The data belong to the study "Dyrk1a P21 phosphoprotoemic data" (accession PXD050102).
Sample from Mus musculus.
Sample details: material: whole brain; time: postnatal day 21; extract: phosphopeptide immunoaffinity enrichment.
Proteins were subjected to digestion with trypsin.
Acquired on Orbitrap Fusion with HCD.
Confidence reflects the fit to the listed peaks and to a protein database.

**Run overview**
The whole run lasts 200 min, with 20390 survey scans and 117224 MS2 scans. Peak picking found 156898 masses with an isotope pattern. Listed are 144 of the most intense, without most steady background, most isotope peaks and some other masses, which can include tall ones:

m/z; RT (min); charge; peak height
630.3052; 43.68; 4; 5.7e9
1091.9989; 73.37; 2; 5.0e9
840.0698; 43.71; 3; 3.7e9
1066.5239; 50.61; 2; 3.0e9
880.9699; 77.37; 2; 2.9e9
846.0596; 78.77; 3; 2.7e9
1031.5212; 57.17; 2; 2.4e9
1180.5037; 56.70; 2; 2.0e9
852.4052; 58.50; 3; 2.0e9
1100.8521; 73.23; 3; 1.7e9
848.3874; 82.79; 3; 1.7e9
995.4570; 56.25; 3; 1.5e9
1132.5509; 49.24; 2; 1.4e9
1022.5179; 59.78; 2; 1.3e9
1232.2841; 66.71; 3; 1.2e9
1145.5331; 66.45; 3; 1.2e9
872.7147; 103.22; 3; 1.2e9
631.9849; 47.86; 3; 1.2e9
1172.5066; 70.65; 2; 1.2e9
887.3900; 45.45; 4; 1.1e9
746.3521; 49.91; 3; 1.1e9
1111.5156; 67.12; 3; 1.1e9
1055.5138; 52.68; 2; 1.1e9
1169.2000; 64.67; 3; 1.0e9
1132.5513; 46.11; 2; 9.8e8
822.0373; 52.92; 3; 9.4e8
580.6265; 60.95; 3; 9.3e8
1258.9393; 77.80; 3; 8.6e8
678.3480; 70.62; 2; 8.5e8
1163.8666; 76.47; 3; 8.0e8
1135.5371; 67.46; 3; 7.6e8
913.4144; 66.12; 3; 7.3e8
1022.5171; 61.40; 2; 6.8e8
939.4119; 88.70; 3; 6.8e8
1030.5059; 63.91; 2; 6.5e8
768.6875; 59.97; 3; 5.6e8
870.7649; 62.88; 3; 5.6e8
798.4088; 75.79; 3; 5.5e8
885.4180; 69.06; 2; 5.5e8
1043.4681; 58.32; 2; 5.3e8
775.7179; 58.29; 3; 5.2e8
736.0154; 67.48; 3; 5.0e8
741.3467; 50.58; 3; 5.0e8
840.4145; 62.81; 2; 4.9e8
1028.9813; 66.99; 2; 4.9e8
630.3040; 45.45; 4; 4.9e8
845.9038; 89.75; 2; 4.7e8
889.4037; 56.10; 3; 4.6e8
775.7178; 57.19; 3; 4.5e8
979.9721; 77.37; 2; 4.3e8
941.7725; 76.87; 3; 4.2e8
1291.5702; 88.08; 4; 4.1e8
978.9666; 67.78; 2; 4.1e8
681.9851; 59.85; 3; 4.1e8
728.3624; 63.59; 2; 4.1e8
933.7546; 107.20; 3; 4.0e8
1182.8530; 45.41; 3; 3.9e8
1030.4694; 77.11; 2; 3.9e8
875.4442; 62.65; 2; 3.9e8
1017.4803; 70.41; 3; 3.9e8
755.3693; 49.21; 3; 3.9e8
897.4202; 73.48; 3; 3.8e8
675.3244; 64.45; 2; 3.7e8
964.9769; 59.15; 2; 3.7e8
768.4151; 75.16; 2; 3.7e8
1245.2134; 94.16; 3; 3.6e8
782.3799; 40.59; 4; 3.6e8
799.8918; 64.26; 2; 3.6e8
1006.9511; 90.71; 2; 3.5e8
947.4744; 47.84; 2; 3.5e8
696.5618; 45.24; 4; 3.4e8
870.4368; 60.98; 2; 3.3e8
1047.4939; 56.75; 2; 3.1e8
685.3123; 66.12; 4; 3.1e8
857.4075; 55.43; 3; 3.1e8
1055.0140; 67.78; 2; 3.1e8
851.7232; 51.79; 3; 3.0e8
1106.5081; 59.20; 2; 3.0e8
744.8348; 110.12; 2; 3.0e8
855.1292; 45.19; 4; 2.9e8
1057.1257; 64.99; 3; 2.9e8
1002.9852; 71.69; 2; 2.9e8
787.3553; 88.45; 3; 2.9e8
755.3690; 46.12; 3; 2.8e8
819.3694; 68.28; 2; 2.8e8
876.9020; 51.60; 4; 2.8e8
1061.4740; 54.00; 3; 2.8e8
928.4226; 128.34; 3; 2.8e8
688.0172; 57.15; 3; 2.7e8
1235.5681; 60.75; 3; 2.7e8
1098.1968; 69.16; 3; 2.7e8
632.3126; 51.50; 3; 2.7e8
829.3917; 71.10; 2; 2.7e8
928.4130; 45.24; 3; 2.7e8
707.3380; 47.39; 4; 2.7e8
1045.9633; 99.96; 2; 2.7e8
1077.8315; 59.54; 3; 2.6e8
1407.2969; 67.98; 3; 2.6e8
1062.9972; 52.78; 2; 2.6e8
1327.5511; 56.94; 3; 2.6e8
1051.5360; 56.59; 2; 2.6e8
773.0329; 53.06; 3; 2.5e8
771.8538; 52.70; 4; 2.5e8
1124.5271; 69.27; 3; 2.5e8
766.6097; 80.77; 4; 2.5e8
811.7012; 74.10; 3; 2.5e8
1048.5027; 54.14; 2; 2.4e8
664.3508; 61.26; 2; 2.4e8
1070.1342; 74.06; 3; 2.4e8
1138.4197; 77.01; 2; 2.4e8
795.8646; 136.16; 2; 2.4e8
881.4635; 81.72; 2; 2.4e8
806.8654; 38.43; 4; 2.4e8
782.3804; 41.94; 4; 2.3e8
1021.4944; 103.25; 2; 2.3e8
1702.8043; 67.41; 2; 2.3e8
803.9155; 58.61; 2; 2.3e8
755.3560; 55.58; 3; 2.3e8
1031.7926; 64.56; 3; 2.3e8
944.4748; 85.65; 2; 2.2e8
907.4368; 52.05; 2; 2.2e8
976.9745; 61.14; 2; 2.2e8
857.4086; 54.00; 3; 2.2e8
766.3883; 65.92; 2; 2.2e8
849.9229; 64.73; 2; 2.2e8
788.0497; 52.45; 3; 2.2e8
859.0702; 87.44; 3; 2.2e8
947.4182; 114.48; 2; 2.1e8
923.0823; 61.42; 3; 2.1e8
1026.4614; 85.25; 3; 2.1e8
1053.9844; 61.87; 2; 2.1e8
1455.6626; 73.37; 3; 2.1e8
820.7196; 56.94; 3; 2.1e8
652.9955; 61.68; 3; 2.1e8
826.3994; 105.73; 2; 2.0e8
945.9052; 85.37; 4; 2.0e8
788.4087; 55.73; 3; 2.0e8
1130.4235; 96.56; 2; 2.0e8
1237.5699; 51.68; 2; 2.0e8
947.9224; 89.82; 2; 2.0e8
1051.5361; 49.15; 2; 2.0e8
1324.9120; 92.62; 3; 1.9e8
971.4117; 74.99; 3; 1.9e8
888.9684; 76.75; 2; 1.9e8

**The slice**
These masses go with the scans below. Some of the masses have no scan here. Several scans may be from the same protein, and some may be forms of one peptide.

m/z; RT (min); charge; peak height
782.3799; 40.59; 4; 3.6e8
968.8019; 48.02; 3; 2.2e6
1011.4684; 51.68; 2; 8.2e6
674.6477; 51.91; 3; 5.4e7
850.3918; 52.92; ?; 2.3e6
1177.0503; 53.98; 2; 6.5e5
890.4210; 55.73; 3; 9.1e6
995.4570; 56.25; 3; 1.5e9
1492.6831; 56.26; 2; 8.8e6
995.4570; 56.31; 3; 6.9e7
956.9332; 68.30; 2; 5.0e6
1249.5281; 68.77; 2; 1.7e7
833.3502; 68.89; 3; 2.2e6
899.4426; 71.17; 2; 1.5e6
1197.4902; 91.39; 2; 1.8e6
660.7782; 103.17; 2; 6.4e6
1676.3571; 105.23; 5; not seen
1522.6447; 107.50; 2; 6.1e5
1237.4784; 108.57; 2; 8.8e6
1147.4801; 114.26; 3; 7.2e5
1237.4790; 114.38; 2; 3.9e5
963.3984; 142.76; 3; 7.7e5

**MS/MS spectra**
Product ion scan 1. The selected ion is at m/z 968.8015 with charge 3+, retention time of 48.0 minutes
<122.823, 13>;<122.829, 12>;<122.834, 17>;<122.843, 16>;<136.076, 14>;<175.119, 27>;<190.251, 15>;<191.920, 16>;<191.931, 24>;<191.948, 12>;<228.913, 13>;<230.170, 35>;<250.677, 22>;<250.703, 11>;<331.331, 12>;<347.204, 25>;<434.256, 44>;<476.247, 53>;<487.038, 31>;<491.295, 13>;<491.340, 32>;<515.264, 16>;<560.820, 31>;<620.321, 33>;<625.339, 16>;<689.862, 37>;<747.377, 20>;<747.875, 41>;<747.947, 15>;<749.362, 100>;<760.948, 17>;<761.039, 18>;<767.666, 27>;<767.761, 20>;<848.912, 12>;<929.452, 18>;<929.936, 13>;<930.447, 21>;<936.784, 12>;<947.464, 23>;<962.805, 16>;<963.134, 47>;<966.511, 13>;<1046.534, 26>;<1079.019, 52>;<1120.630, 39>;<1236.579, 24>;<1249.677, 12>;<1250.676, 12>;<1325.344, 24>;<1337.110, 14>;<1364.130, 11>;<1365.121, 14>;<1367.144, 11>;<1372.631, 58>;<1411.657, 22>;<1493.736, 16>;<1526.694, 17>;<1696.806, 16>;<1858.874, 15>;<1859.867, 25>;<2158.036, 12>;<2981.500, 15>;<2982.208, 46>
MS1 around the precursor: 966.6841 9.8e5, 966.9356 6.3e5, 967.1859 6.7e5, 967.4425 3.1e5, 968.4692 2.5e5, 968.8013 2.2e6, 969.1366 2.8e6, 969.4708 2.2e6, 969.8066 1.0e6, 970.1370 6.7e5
Matched peaks:
m/z 136.076: imm(Y)
m/z 175.119: y1
m/z 347.204: y3
m/z 434.256: b1
m/z 476.247: y4
m/z 560.820: y7++
m/z 620.321: b3
m/z 625.339: y8++
m/z 689.862: y9++
m/z 747.377: y10++
m/z 749.362: b4
m/z 929.452: b6-H2O
m/z 929.936: y13++
m/z 947.464: b6
m/z 962.805: precursor-H2O+++
m/z 963.134: precursor-NH3+++
m/z 1046.534: b7
m/z 1120.630: y7
m/z 1249.677: y8
m/z 1250.676: y8 isotope
m/z 1411.657: b10
m/z 1493.736: y10
m/z 1526.694: b11
m/z 1858.874: y13
m/z 1859.867: y13 isotope
Candidate: (+304.21)-EGEEPTVYSDDEEPK(+304.21)DETAR
Chance of being right: 99%
Lower-ranked matches: none
From: Membrane-associated progesterone receptor component 1 (Pgrmc1, O55022)

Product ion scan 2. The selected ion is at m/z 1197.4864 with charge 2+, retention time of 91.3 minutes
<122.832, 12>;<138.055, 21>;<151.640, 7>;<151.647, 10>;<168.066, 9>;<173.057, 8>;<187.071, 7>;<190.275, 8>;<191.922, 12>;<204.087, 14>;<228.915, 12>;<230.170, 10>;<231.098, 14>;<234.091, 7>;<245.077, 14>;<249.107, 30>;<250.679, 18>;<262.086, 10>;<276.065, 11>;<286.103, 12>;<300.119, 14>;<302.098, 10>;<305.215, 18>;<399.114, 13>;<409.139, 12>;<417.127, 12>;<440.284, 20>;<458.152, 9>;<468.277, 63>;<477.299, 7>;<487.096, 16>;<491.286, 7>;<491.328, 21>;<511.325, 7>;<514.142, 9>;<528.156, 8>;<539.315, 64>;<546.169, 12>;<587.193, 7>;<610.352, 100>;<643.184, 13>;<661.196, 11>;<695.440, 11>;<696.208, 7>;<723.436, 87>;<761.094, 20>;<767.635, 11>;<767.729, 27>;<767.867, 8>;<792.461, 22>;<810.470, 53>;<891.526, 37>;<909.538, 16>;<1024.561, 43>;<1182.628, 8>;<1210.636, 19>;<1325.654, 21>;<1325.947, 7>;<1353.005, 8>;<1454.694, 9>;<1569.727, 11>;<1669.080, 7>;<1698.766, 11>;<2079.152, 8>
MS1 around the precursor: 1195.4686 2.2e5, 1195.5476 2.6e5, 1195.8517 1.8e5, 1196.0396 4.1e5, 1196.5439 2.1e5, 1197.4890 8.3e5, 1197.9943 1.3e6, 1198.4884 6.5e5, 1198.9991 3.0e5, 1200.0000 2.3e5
Matched peaks:
m/z 173.057: internal DG
m/z 187.071: internal GE
m/z 231.098: y2-H2O
m/z 234.091: internal C(+57.02)T-CO
m/z 245.077: internal ED
m/z 249.107: y2
m/z 262.086: internal C(+57.02)T
m/z 276.065: internal DC(+57.02)
m/z 302.098: internal DGE
m/z 305.215: whole tag
m/z 409.139: y3
m/z 417.127: internal DGED
m/z 440.284: a1
m/z 468.277: b1
m/z 511.325: a2
m/z 539.315: b2
m/z 610.352: b3
m/z 695.440: a4
m/z 696.208: y6
m/z 723.436: b4
m/z 792.461: b5-H2O
m/z 810.470: b5
m/z 891.526: b6-H2O
m/z 909.538: b6
m/z 1024.561: b7
m/z 1182.628: a9
m/z 1210.636: b9
m/z 1325.654: b10
m/z 1454.694: b11
m/z 1569.727: b12
m/z 1698.766: b13
Candidate: (+304.21)-YAALSVDGEDEDEGDDC(+57.02)TE
Chance of being right: 99%
Lower-ranked matches: none
From: Eukaryotic translation initiation factor 4B (Eif4b, Q8BGD9)

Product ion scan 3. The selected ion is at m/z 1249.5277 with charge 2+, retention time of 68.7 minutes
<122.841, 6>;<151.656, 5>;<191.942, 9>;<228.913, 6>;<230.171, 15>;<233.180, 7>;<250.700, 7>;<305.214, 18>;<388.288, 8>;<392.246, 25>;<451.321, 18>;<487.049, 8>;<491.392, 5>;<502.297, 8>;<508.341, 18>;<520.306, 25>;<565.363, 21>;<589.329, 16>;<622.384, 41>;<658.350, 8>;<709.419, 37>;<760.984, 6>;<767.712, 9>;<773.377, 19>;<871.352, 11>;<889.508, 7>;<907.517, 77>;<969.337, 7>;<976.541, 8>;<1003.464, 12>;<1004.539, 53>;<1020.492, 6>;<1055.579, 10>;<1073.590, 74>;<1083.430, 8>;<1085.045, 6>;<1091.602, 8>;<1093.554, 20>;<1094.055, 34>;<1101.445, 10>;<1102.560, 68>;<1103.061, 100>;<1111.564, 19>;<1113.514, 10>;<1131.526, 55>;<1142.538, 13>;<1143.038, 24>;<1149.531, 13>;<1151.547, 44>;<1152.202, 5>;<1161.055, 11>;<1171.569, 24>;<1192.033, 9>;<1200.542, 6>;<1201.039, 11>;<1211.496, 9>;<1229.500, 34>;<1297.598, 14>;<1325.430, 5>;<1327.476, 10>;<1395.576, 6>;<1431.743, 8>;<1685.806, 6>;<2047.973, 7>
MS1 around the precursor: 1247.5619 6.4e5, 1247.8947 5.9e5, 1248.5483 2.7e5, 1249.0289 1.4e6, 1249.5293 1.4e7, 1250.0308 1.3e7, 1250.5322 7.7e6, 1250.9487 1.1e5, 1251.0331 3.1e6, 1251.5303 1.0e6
Matched peaks:
m/z 305.214: whole tag
m/z 392.246: b1
m/z 451.321: y1
m/z 502.297: b2-H2O
m/z 508.341: y2
m/z 520.306: b2
m/z 565.363: y3
m/z 589.329: b3-H3PO4
m/z 622.384: y4
m/z 709.419: y5
m/z 871.352: b5-H3PO4
m/z 889.508: y7-H2O
m/z 907.517: y7
m/z 969.337: b5
m/z 976.541: y8-H3PO4
m/z 1073.590: y9-H3PO4
m/z 1101.445: b7-H3PO4
m/z 1171.569: y9
m/z 1200.542: precursor-H3PO4++
m/z 1201.039: precursor-H3PO4++ isotope
m/z 1229.500: b8-H3PO4
m/z 1327.476: b8
m/z 1431.743: y12-H3PO4
Candidate: (+304.21)-SQS(+79.97)S(+79.97)DTEQPS(+79.97)PTSGGGK(+304.21)
Chance of being right: 98%
Lower-ranked matches: none
From: Eukaryotic translation initiation factor 4B (Eif4b, Q8BGD9)

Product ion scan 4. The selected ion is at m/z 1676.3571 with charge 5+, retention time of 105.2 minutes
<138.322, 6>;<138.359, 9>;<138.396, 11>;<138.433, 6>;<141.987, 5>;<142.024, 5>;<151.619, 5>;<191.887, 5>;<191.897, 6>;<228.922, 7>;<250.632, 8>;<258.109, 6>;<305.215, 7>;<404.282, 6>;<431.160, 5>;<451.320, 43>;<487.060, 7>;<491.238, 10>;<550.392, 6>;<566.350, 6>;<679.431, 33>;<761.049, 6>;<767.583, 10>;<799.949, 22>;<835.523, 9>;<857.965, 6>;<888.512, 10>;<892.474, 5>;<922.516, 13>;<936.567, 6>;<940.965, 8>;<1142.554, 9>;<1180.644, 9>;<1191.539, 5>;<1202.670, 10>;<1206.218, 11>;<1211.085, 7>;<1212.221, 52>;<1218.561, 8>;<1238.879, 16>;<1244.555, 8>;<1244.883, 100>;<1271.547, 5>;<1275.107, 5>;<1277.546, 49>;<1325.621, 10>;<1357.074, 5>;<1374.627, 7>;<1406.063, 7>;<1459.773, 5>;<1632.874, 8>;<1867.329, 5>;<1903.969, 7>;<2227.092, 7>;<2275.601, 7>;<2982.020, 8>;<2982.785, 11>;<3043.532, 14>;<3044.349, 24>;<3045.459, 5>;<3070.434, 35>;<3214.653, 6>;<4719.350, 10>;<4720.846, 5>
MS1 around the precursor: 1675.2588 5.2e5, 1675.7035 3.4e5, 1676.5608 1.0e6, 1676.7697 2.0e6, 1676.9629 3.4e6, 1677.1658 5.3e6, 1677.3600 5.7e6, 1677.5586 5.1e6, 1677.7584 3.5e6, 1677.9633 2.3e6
Matched peaks: none
Candidate: unknown

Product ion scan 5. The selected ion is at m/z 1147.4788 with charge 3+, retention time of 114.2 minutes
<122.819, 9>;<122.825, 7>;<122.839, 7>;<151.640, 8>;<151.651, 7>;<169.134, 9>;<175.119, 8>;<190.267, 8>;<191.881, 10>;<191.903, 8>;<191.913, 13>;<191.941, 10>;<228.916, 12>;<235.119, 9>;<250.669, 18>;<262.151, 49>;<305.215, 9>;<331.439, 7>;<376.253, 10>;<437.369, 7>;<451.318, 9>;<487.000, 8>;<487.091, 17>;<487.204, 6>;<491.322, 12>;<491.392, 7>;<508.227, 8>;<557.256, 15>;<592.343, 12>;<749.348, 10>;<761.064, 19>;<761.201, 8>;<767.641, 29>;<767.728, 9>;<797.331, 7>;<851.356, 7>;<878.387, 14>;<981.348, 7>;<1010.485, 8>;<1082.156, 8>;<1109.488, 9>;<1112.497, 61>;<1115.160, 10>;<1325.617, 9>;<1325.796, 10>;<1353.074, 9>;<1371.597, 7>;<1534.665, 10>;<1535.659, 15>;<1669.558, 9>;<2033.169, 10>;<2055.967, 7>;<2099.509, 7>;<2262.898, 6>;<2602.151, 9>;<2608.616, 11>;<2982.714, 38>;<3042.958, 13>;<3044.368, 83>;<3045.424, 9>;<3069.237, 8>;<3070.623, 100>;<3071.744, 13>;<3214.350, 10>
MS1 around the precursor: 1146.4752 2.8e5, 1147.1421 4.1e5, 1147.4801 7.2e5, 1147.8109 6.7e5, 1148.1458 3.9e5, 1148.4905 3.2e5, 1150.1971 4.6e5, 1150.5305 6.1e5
Matched peaks:
m/z 175.119: y1
m/z 262.151: y2
m/z 305.215: whole tag
m/z 376.253: b1
m/z 508.227: y9++
m/z 592.343: b3-H3PO4
m/z 749.348: y7
m/z 878.387: y8
m/z 1112.497: y10
m/z 1371.597: y12
m/z 1534.665: y13
m/z 1535.659: y13 isotope
Candidate: (+304.21)-AS(+79.97)FSS(+79.97)FDTTDEGPVYC(+57.02)VPHEEATADSR at M+1
Chance of being right: 25%
Lower-ranked matches: (+304.21)-AS(+79.97)FS(+79.97)SFDTTDEGPVYC(+57.02)VPHEEATADSR at M+1 - 20%; (+304.21)-ASFS(+79.97)S(+79.97)FDTTDEGPVYC(+57.02)VPHEEATADSR at M+1 - 10%; (+304.21)-AS(+79.97)FSSFDT(+79.97)TDEGPVYC(+57.02)VPHEEATADSR at M+1 - 10%
Same sequence; the site is what is uncertain.
From: Scavenger receptor class F member 2 (Scarf2, P59222), if the peptide is right

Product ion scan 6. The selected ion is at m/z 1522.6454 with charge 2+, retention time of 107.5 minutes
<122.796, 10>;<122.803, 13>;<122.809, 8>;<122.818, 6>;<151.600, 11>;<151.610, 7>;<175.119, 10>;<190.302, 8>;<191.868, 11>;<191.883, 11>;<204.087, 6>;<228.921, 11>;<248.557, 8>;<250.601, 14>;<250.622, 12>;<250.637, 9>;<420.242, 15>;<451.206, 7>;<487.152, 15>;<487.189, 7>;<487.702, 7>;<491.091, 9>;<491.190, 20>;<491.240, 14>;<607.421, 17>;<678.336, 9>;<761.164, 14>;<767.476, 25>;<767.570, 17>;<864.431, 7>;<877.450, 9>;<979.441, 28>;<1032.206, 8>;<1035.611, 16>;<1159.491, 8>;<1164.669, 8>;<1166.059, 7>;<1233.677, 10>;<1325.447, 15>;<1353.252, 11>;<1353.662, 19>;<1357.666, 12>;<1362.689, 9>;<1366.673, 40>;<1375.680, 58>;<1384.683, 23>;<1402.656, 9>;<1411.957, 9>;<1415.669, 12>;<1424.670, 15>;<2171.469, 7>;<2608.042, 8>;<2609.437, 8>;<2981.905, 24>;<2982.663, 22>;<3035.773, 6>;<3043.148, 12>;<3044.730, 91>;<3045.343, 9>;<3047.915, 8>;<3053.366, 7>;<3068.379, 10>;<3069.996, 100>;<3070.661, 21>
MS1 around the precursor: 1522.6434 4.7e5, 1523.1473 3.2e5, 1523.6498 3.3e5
Matched peaks:
m/z 175.119: y1
m/z 420.242: b1
m/z 607.421: y2
m/z 678.336: b4
m/z 864.431: b5
m/z 979.441: b6
m/z 1035.611: y6
m/z 1164.669: y7
m/z 1233.677: y8-H3PO4
m/z 2608.042: y19-NH3
Candidate: (+304.21)-DSGNWDT(+79.97)SGS(+79.97)ELS(+79.97)EGELEK(+304.21)R
Chance of being right: 30%
Lower-ranked matches: (+304.21)-DSGNWDT(+79.97)S(+79.97)GSELS(+79.97)EGELEK(+304.21)R - 30%; (+304.21)-DSGNWDTS(+79.97)GS(+79.97)ELS(+79.97)EGELEK(+304.21)R - 25%
Same sequence; the site is what is uncertain.
From: Pre-mRNA-processing factor 40 homolog A (Prpf40a, Q9R1C7)

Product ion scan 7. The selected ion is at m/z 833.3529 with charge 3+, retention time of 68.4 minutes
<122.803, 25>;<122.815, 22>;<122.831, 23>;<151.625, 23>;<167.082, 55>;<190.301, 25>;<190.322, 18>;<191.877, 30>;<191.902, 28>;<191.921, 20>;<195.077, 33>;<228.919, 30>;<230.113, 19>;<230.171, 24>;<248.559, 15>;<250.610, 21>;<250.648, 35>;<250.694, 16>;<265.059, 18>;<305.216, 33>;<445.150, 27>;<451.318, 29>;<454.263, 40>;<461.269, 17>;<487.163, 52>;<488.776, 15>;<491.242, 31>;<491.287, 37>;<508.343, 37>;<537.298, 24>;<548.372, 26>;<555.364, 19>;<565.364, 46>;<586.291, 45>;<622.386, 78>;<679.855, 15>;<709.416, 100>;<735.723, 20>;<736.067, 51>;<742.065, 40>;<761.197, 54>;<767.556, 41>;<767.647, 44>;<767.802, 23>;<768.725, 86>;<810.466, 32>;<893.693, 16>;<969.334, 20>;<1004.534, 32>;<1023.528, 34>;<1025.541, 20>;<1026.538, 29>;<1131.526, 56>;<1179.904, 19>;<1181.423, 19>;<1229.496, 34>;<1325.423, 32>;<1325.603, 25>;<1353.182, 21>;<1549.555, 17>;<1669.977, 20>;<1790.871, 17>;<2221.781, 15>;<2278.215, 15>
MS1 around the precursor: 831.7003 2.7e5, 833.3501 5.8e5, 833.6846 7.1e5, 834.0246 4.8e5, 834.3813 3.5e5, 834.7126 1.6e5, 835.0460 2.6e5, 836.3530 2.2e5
Matched peaks:
m/z 305.216: whole tag
m/z 451.318: y1
m/z 454.263: y7++
m/z 488.776: y8-H3PO4++
m/z 508.343: y2
m/z 537.298: y9-H3PO4++
m/z 565.364: y3
m/z 586.291: y9++
m/z 622.386: y4
m/z 709.416: y5
m/z 810.466: y6
m/z 969.334: b5
m/z 1229.496: b8-H3PO4
Candidate: (+304.21)-SQS(+79.97)S(+79.97)DTEQPS(+79.97)PTSGGGK(+304.21)
Chance of being right: 45%
Lower-ranked matches: (+304.21)-S(+79.97)QS(+79.97)SDTEQPS(+79.97)PTSGGGK(+304.21) - 25%; (+304.21)-S(+79.97)QSS(+79.97)DTEQPS(+79.97)PTSGGGK(+304.21) - 15%
Same sequence; the site is what is uncertain.
From: Eukaryotic translation initiation factor 4B (Eif4b, Q8BGD9)

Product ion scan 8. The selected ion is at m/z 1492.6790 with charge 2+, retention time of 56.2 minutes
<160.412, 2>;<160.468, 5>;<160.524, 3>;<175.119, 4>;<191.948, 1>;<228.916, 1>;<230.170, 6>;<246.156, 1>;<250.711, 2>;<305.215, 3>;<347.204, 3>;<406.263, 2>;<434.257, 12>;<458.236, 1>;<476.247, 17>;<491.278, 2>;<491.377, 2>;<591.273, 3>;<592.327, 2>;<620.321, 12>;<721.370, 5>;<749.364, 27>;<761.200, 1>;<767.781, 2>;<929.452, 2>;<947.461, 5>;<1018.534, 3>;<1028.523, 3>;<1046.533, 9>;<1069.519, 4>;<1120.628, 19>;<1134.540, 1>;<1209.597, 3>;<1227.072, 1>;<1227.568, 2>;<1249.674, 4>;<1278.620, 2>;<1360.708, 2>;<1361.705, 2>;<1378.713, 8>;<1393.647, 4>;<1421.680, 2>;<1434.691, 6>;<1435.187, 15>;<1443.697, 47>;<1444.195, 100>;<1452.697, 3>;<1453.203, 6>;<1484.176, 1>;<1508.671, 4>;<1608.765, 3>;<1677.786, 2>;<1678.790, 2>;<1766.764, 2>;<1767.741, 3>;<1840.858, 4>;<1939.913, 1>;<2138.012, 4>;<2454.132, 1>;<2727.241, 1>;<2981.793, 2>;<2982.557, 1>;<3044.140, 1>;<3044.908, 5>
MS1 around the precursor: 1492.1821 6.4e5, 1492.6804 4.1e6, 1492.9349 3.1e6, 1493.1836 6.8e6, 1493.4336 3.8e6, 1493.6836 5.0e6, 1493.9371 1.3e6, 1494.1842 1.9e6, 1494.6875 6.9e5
Against scan 1, this peptide measures about 79.96 Da heavier. Recurring here: scan 1's b4, b6, b7, y1, y3, y4, y7 and y8.
Matched peaks:
m/z 175.119: y1
m/z 246.156: y2
m/z 305.215: whole tag
m/z 347.204: y3
m/z 406.263: a1
m/z 434.257: b1
m/z 458.236: y4-H2O
m/z 476.247: y4
m/z 491.278: b2
m/z 591.273: y5
m/z 592.327: a3
m/z 620.321: b3
m/z 721.370: a4
m/z 749.364: b4
m/z 929.452: b6-H2O
m/z 947.461: b6
m/z 1018.534: a7
m/z 1028.523: b7-H2O
m/z 1046.533: b7
m/z 1069.519: y16-H3PO4++
m/z 1120.628: y7
m/z 1209.597: b8
m/z 1227.072: y19-H3PO4++
m/z 1227.568: y19-H3PO4++ isotope
m/z 1249.674: y8
m/z 1278.620: b9-H3PO4
m/z 1360.708: y9-H2O
m/z 1361.705: y9-H2O isotope
m/z 1378.713: y9
m/z 1393.647: b10-H3PO4
m/z 1443.697: precursor-H3PO4++
m/z 1444.195: precursor-H3PO4++ isotope
m/z 1484.176: precursor-NH3++
m/z 1508.671: b11-H3PO4
m/z 1608.765: y11
m/z 1677.786: y12-H3PO4
m/z 1678.790: y12-H3PO4 isotope
m/z 1766.764: b13-H3PO4
m/z 1840.858: y13-H3PO4
m/z 1939.913: y14-H3PO4
m/z 2138.012: y16-H3PO4
Candidate: (+304.21)-EGEEPTVYS(+79.97)DDEEPK(+304.21)DETAR
Chance of being right: 99%
Lower-ranked matches: none
From: Membrane-associated progesterone receptor component 1 (Pgrmc1, O55022)

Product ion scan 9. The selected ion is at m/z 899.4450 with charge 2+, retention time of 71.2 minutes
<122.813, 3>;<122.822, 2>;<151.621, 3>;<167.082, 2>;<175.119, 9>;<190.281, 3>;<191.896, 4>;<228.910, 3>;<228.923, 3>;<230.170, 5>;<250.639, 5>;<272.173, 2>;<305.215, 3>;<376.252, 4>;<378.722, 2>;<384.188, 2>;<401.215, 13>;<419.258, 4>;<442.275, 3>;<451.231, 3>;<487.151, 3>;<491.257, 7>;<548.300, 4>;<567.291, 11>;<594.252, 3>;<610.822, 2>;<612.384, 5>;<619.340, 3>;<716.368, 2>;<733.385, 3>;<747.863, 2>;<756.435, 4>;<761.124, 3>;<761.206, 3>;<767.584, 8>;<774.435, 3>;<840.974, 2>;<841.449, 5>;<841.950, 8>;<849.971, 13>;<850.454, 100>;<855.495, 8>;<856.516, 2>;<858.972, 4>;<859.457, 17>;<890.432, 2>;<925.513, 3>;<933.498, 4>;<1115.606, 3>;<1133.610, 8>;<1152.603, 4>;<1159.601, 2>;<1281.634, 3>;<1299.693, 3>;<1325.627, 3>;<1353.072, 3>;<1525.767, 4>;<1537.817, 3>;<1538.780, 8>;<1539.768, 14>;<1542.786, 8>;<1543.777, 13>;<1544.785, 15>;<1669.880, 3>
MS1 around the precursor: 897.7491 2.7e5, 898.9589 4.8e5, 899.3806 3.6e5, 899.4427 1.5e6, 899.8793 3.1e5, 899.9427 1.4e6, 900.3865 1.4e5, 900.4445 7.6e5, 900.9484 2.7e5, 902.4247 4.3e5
Matched peaks:
m/z 175.119: y1
m/z 305.215: whole tag
m/z 384.188: y3-NH3
m/z 401.215: y3
m/z 419.258: b1
m/z 548.300: b2
m/z 567.291: y5-H3PO4
m/z 619.340: b3
m/z 733.385: b5
m/z 850.454: precursor-H3PO4++
m/z 890.432: precursor-H2O++
m/z 933.498: b7
m/z 1115.606: b9-H2O
m/z 1133.610: b9
m/z 1152.603: y12-H3PO4
m/z 1281.634: y13-H3PO4
m/z 1299.693: b11-H3PO4
m/z 1525.767: b13-H3PO4
Candidate: (+304.21)-NEAGGLSLSPS(+79.97)PER
Chance of being right: 95%
Lower-ranked matches: none
From: Scavenger receptor class F member 2 (Scarf2, P59222)

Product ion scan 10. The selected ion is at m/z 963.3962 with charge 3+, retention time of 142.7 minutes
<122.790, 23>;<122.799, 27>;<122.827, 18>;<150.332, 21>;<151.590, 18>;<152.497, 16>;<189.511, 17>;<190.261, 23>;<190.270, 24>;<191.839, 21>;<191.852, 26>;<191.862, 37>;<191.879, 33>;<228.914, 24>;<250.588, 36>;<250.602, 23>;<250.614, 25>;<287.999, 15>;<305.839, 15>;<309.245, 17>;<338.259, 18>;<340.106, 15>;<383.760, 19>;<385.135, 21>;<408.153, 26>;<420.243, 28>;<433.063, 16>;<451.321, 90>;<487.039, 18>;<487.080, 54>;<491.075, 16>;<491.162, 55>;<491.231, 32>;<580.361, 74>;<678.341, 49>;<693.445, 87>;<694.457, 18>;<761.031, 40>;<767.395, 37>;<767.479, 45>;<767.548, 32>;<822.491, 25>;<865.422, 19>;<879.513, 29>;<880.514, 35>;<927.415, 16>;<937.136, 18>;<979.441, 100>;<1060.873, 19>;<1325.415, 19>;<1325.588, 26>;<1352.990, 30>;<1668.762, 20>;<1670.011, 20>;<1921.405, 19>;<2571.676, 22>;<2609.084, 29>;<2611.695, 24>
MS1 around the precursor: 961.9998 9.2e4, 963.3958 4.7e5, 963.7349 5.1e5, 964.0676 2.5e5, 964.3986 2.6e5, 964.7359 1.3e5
Matched peaks:
m/z 420.243: b1
m/z 451.321: y1
m/z 580.361: y2
m/z 678.341: b4
m/z 693.445: y3
m/z 822.491: y4
m/z 879.513: y5
m/z 979.441: b6
Candidate: (+304.21)-DSGNWDTS(+79.97)GS(+79.97)ELS(+79.97)EGELEK(+304.21)
Chance of being right: 45%
Lower-ranked matches: (+304.21)-DSGNWDT(+79.97)S(+79.97)GSELS(+79.97)EGELEK(+304.21) - 20%; (+304.21)-DSGNWDT(+79.97)SGS(+79.97)ELS(+79.97)EGELEK(+304.21) - 20%; (+304.21)-DSGNWDT(+79.97)S(+79.97)GS(+79.97)ELSEGELEK(+304.21) - 5%
Same sequence; the site is what is uncertain.
From: Pre-mRNA-processing factor 40 homolog A (Prpf40a, Q9R1C7)

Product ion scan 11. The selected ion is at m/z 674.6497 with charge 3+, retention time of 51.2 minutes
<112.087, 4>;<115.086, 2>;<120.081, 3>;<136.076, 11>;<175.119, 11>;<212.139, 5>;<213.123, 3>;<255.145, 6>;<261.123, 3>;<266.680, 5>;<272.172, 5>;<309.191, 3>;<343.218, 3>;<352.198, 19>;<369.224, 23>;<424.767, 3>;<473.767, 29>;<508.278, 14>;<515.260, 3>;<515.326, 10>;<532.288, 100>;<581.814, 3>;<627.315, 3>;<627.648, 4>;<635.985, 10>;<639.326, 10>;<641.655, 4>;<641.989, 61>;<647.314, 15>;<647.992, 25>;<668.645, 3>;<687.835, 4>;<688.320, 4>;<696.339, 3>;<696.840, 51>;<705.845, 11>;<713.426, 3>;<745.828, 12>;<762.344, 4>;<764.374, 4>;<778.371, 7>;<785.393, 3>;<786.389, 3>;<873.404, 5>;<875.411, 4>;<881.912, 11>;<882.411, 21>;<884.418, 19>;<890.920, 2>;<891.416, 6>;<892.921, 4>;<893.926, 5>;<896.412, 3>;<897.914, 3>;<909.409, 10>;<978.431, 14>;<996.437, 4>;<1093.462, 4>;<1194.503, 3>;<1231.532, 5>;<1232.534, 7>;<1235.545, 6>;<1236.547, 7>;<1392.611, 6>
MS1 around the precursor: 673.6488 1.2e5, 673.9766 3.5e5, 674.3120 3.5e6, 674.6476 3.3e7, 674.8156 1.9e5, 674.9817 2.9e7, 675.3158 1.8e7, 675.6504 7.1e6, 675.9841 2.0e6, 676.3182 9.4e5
Matched peaks:
m/z 112.087: imm(R-NH3)
m/z 120.081: imm(F)
m/z 136.076: imm(Y)
m/z 175.119: y1
m/z 255.145: y2-NH3
m/z 261.123: internal YP
m/z 266.680: b2++
m/z 272.172: y2
m/z 352.198: y3-NH3
m/z 369.224: y3
m/z 473.767: b6++
m/z 508.278: b7-H3PO4++
m/z 515.260: y4-NH3
m/z 515.326: b2-NH3
m/z 532.288: y4
m/z 581.814: b8-H3PO4++
m/z 639.326: b9-H3PO4++
m/z 641.989: precursor-H3PO4+++
m/z 647.314: y5
m/z 668.645: precursor-H2O+++
m/z 688.320: b9++
m/z 696.840: b10-H3PO4++
m/z 713.426: b4-NH3
m/z 745.828: b10++
m/z 762.344: y6
m/z 778.371: b11-H3PO4++
m/z 909.409: y7
m/z 978.431: y8-H3PO4
m/z 1093.462: y9-H3PO4
m/z 1194.503: y10-H3PO4
m/z 1392.611: y12-H3PO4
Candidate: (+304.21)-ARPTTDS(+79.97)FDDYPPR
Chance of being right: 99%
Lower-ranked matches: none
From: Eukaryotic translation initiation factor 4B (Eif4b, Q8BGD9)

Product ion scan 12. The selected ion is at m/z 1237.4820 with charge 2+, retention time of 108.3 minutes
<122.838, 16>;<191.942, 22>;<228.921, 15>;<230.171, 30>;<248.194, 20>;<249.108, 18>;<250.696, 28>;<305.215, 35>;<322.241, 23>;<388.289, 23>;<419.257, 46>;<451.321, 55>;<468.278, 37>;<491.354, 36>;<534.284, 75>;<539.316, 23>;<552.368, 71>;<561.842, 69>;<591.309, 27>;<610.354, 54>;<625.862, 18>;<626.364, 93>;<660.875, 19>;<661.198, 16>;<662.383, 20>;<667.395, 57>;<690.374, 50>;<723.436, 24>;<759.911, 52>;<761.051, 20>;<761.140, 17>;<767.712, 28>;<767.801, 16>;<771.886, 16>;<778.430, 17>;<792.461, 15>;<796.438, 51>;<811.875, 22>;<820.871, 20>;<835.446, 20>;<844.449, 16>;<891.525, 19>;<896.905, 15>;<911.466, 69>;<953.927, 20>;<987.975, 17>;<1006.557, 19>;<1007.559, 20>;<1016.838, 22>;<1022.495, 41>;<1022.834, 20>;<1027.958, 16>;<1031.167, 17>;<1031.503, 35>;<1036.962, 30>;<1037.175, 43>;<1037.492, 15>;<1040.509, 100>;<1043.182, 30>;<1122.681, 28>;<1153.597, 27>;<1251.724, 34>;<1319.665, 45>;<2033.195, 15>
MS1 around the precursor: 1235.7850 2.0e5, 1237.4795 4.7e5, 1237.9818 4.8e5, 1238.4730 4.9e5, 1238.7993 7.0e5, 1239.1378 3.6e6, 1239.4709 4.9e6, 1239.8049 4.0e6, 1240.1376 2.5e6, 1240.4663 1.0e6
Compared with scan 2, this peptide measures about 79.99 Da heavier. Shared peaks include scan 2's b1, b2, b3, b4 and y2.
Matched peaks:
m/z 249.108: y2
m/z 305.215: whole tag
m/z 468.278: b1
m/z 539.316: b2
m/z 610.354: b3
m/z 723.436: b4
m/z 792.461: b5-H3PO4
m/z 891.525: b6-H3PO4
m/z 1006.557: b7-H3PO4
m/z 1007.559: b7-H3PO4 isotope
Candidate: (+304.21)-YAALS(+79.97)VDGEDEDEGDDC(+57.02)TE
Chance of being right: 90%
Lower-ranked matches: none
From: Eukaryotic translation initiation factor 4B (Eif4b, Q8BGD9)

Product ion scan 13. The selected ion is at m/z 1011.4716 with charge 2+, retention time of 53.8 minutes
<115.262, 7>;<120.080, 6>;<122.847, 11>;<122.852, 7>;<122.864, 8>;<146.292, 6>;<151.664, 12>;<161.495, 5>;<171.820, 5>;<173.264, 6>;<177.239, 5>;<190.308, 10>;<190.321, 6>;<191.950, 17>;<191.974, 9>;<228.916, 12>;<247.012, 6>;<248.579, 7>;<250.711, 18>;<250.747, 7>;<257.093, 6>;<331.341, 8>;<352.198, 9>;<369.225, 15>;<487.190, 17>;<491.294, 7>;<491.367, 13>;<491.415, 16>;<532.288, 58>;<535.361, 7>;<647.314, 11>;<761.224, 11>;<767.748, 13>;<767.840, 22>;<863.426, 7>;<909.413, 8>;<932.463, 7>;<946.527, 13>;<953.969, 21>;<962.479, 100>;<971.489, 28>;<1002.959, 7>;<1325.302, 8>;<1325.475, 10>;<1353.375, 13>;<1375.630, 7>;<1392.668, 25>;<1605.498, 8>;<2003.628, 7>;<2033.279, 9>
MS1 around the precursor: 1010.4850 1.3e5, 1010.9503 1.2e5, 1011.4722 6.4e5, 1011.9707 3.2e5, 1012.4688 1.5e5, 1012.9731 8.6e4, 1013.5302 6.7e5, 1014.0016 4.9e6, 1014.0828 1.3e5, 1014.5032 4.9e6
Same neutral mass as scan 11, in a different charge state, but 3 min later. Recurring here: that scan's y3, y4, y5 and y7.
Matched peaks:
m/z 120.080: imm(F)
m/z 352.198: y3-NH3
m/z 369.225: y3
m/z 532.288: y4
m/z 647.314: y5
m/z 909.413: y7
m/z 946.527: b6
m/z 962.479: precursor-H3PO4++
m/z 1002.959: precursor-NH3++
m/z 1375.630: b9
m/z 1392.668: b10-H3PO4
Candidate: (+304.21)-ARPTTDS(+79.97)FDDYPPR
Chance of being right: 90%
Lower-ranked matches: none
From: Eukaryotic translation initiation factor 4B (Eif4b, Q8BGD9)

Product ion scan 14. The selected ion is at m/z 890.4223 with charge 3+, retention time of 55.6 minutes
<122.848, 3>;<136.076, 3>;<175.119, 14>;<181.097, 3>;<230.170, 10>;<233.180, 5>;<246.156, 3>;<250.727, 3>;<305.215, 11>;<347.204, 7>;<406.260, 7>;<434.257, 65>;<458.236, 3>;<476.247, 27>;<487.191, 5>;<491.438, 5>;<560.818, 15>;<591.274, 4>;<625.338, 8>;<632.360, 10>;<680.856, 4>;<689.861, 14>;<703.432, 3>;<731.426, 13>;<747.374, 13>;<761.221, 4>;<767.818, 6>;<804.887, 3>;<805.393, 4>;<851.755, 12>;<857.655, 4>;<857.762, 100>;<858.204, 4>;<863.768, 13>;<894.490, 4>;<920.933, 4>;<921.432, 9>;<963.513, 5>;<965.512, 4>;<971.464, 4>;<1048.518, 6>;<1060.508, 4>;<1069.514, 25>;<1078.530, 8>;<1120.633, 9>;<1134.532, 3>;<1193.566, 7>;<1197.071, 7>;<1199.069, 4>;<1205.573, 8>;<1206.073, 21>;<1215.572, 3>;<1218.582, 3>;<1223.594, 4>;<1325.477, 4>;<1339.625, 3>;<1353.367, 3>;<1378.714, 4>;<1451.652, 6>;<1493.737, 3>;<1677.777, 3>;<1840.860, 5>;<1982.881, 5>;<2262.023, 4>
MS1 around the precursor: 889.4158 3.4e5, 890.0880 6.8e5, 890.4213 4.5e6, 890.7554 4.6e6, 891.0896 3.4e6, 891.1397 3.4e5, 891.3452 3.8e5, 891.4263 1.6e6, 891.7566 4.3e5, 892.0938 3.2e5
Relative to scan 8, the neutral mass is about 315.10 Da lighter. Shared peaks include that scan's b1, y1, y2, y3, y4, y5, y7 and y9. Shifted by that mass: scan 8's b6 to 632.360 (b3 here), b7 to 731.426 (b4 here), b8 to 894.490 (b5 here).
Matched peaks:
m/z 136.076: imm(Y)
m/z 175.119: y1
m/z 246.156: y2
m/z 305.215: whole tag
m/z 347.204: y3
m/z 406.260: a1
m/z 434.257: b1
m/z 458.236: y4-H2O
m/z 476.247: y4
m/z 560.818: y7++
m/z 591.274: y5
m/z 625.338: y8++
m/z 632.360: b3
m/z 680.856: y9-H2O++
m/z 689.861: y9++
m/z 703.432: a4
m/z 731.426: b4
m/z 747.374: y10++
m/z 804.887: y11++
m/z 805.393: y11++ isotope
m/z 857.762: precursor-H3PO4+++
m/z 894.490: b5
m/z 920.933: y13-H3PO4++
m/z 921.432: y13-H3PO4++ isotope
m/z 963.513: b6-H3PO4
m/z 1048.518: b13-H3PO4++
m/z 1069.514: y16-H3PO4++
m/z 1078.530: b7-H3PO4
m/z 1120.633: y7
m/z 1193.566: b8-H3PO4
m/z 1378.714: y9
m/z 1451.652: b10-H3PO4
m/z 1493.737: y10
m/z 1677.777: y12-H3PO4
m/z 1840.860: y13-H3PO4
Candidate: (+304.21)-EPTVYS(+79.97)DDEEPK(+304.21)DETAR
Chance of being right: 99%
Lower-ranked matches: none
From: Membrane-associated progesterone receptor component 1 (Pgrmc1, O55022)

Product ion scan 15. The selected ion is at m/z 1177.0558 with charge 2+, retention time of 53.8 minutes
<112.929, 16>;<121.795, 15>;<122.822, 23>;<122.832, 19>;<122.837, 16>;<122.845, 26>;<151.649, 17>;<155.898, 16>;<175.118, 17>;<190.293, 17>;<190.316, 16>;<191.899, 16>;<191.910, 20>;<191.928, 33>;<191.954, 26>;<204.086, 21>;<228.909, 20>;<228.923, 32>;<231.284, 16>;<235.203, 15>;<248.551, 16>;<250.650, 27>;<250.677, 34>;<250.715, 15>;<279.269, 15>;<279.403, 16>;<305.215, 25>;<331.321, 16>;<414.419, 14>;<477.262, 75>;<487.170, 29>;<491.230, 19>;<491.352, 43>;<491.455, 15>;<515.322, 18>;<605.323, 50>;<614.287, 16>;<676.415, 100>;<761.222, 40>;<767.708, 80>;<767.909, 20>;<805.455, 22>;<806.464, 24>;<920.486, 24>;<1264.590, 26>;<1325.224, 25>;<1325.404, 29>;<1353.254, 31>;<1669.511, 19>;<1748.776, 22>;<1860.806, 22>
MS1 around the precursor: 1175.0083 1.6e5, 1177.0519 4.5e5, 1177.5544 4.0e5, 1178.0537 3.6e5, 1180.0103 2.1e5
Matched peaks:
m/z 175.118: y1
m/z 305.215: whole tag
m/z 477.262: b2
m/z 605.323: b3
m/z 676.415: y6
m/z 805.455: y7
m/z 920.486: y8
m/z 1264.590: y11
m/z 1748.776: y17
Candidate: (+304.21)-GDQPGASGDNDDDEPPPLPR
Chance of being right: 90%
Lower-ranked matches: none
From: Membrane-associated progesterone receptor component 1 (Pgrmc1, O55022)

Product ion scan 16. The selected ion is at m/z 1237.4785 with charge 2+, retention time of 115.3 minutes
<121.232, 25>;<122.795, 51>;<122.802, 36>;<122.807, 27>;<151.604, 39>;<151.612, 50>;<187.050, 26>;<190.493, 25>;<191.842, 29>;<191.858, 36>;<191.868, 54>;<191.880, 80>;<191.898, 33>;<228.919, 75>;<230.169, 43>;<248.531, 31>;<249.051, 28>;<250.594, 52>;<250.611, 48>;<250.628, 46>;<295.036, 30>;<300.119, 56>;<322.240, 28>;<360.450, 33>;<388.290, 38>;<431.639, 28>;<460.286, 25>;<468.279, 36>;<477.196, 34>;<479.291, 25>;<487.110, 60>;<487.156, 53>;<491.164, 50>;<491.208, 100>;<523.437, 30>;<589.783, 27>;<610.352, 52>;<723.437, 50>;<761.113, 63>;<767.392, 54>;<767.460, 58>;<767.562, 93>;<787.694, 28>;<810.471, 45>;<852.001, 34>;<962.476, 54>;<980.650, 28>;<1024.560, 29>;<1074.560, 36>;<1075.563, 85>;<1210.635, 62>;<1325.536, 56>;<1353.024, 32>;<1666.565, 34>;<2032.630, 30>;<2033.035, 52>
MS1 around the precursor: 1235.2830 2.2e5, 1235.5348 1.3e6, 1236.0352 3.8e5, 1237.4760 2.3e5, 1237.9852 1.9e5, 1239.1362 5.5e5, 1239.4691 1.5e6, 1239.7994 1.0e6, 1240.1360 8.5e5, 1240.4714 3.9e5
The same precursor as scan 12, but 7 min later. A modification may sit on another residue here, which would move the fragments between the two sites. The peaks in common include scan 12's b1, b3 and b4.
Matched peaks:
m/z 468.279: b1
m/z 610.352: b3
m/z 723.437: b4
m/z 810.471: b5
m/z 1024.560: b7
m/z 1210.635: b9
Candidate: (+304.21)-YAALSVDGEDEDEGDDC(+57.02)T(+79.97)E
Chance of being right: 90%
Lower-ranked matches: none
From: Eukaryotic translation initiation factor 4B (Eif4b, Q8BGD9)

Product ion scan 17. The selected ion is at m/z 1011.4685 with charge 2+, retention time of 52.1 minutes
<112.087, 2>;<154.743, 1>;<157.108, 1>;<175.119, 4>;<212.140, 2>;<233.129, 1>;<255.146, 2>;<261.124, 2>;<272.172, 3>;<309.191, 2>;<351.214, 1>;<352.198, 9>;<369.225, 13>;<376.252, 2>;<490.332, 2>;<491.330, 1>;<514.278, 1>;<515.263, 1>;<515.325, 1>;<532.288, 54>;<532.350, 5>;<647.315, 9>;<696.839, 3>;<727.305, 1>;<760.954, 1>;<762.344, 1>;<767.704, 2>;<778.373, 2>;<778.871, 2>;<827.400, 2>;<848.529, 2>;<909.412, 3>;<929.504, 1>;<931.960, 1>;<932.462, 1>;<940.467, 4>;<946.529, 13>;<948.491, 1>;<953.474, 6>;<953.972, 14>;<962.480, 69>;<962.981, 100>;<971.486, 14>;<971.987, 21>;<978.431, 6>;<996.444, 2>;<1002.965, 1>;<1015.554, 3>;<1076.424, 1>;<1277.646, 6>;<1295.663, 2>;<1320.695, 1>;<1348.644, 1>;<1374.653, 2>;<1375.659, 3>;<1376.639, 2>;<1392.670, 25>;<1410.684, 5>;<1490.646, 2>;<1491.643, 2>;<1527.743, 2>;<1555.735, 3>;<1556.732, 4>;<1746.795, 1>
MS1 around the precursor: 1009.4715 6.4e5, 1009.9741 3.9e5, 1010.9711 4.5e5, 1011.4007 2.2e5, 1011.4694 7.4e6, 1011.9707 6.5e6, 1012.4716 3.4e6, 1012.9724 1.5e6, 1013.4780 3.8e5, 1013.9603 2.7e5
The same neutral mass as scan 11, at another charge. Recurring here: that scan's y1, y2, y3, y4, y5, y6 and y7.
Matched peaks:
m/z 112.087: imm(R-NH3)
m/z 157.108: y1-H2O
m/z 175.119: y1
m/z 233.129: internal YP-CO
m/z 255.146: y2-NH3
m/z 261.124: internal YP
m/z 272.172: y2
m/z 351.214: y3-H2O
m/z 352.198: y3-NH3
m/z 369.225: y3
m/z 376.252: b1
m/z 514.278: y4-H2O
m/z 515.263: y4-NH3
m/z 515.325: b2-NH3
m/z 532.288: y4
m/z 532.350: b2
m/z 647.315: y5
m/z 696.839: b10-H3PO4++
m/z 762.344: y6
m/z 778.373: b11-H3PO4++
m/z 778.871: b11-H3PO4++ isotope
m/z 909.412: y7
m/z 929.504: b6-NH3
m/z 946.529: b6
m/z 962.480: precursor-H3PO4++
m/z 962.981: precursor-H3PO4++ isotope
m/z 978.431: y8-H3PO4
m/z 1002.965: precursor-NH3++
m/z 1015.554: b7-H3PO4
m/z 1277.646: b9-H3PO4
m/z 1392.670: b10-H3PO4
m/z 1490.646: b10
m/z 1491.643: b10 isotope
m/z 1555.735: b11-H3PO4
m/z 1556.732: b11-H3PO4 isotope
Candidate: (+304.21)-ARPTTDS(+79.97)FDDYPPR
Chance of being right: 99%
Lower-ranked matches: none
From: Eukaryotic translation initiation factor 4B (Eif4b, Q8BGD9)

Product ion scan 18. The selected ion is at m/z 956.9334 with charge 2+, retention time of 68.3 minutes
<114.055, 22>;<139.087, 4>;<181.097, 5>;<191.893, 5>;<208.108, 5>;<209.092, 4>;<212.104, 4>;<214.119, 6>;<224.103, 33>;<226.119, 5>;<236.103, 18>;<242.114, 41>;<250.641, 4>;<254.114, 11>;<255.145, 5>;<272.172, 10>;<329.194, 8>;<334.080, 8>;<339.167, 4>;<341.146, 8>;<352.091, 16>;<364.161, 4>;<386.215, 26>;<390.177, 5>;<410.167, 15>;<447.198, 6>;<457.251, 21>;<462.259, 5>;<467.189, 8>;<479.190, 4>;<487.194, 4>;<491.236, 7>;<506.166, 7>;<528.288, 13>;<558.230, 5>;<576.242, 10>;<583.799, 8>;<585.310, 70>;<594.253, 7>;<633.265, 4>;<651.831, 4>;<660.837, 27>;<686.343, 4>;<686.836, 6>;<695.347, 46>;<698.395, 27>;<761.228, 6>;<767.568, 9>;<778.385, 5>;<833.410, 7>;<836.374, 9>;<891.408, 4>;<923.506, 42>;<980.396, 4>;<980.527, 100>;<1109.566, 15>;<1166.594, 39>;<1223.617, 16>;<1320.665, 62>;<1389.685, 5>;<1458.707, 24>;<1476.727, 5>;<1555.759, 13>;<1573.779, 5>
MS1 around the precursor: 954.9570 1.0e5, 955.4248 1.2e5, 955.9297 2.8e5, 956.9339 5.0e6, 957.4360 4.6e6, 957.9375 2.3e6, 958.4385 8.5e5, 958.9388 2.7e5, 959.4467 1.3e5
Matched peaks:
m/z 114.055: b1
m/z 212.104: internal PGG
m/z 214.119: a2
m/z 224.103: b2-H2O
m/z 226.119: internal QP
m/z 242.114: b2
m/z 255.145: y2-NH3
m/z 272.172: y2
m/z 329.194: y3
m/z 334.080: internal PSS(+79.97)-H2O
m/z 339.167: b3
m/z 341.146: internal PGGE
m/z 352.091: internal PSS(+79.97)
m/z 386.215: y4
m/z 457.251: y5
m/z 462.259: y10++
m/z 506.166: internal PSS(+79.97)PG
m/z 528.288: y6
m/z 583.799: y13++
m/z 585.310: y7
m/z 651.831: y15-H2O++
m/z 660.837: y15++
m/z 695.347: y16-H3PO4++
m/z 698.395: y8
m/z 836.374: y18++
m/z 891.408: y19-H2O++
m/z 923.506: y10
m/z 980.527: y11
m/z 1109.566: y12
m/z 1166.594: y13
m/z 1223.617: y14
m/z 1320.665: y15
m/z 1389.685: y16-H3PO4
m/z 1476.727: y17-H3PO4
m/z 1573.779: y18-H3PO4
Candidate: (+42.01)-AQPSS(+79.97)PGGEGPQLGAAGGPR
Chance of being right: 90%
Lower-ranked matches: (+42.01)-AQPS(+79.97)SPGGEGPQLGAAGGPR - 10%
Same sequence; the site is what is uncertain.
From: Spire type actin nucleation factor 1 (Spire1, A0A5H1ZRL1)

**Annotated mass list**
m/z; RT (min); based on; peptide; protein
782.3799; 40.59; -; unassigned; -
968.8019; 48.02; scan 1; (+304.21)-EGEEPTVYSDDEEPK(+304.21)DETAR; Pgrmc1
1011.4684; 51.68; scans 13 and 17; (+304.21)-ARPTTDS(+79.97)FDDYPPR; Eif4b
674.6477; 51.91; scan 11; (+304.21)-ARPTTDS(+79.97)FDDYPPR; Eif4b
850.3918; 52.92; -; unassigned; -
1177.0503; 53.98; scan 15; (+304.21)-GDQPGASGDNDDDEPPPLPR; Pgrmc1
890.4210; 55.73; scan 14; (+304.21)-EPTVYS(+79.97)DDEEPK(+304.21)DETAR; Pgrmc1
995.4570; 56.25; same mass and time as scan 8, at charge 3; (+304.21)-EGEEPTVYS(+79.97)DDEEPK(+304.21)DETAR; Pgrmc1
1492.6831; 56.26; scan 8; (+304.21)-EGEEPTVYS(+79.97)DDEEPK(+304.21)DETAR; Pgrmc1
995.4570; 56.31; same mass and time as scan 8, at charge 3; (+304.21)-EGEEPTVYS(+79.97)DDEEPK(+304.21)DETAR; Pgrmc1
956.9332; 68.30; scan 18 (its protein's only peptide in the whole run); (+42.01)-AQPSS(+79.97)PGGEGPQLGAAGGPR (site uncertain); Spire1 (rests on one peptide)
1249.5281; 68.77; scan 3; (+304.21)-SQS(+79.97)S(+79.97)DTEQPS(+79.97)PTSGGGK(+304.21); Eif4b
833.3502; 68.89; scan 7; (+304.21)-SQS(+79.97)S(+79.97)DTEQPS(+79.97)PTSGGGK(+304.21) (site uncertain); Eif4b
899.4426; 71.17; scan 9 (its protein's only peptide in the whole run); (+304.21)-NEAGGLSLSPS(+79.97)PER; Scarf2 (rests on one peptide)
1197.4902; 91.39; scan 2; (+304.21)-YAALSVDGEDEDEGDDC(+57.02)TE; Eif4b
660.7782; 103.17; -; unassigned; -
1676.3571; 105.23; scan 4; unassigned; -
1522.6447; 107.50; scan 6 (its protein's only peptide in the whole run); (+304.21)-DSGNWDT(+79.97)SGS(+79.97)ELS(+79.97)EGELEK(+304.21)R (site uncertain); Prpf40a (rests on one peptide)
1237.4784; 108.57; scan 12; (+304.21)-YAALS(+79.97)VDGEDEDEGDDC(+57.02)TE; Eif4b
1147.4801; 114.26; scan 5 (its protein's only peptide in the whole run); (+304.21)-AS(+79.97)FSS(+79.97)FDTTDEGPVYC(+57.02)VPHEEATADSR at M+1 (only a guess); Scarf2, if the peptide is right (rests on one peptide)
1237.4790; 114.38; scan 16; (+304.21)-YAALSVDGEDEDEGDDC(+57.02)T(+79.97)E; Eif4b
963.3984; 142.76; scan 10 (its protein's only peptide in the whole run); (+304.21)-DSGNWDTS(+79.97)GS(+79.97)ELS(+79.97)EGELEK(+304.21) (site uncertain); Prpf40a (rests on one peptide)

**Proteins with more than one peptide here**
- Scans 1, 8, 14 and 15: 3 peptides of Membrane-associated progesterone receptor component 1 (Pgrmc1, O55022). These scans cover residues 48-67 and 173-192 of its 195 residues.
- Scans 2, 3, 7, 11, 12, 13, 16 and 17: 3 peptides of Eukaryotic translation initiation factor 4B (Eif4b, Q8BGD9). These scans cover residues 201-214, 495-511 and 593-611 of its 611 residues.
- Scans 6 and 10: 2 peptides of Pre-mRNA-processing factor 40 homolog A (Prpf40a, Q9R1C7). These scans cover residues 922-941 of its 953 residues.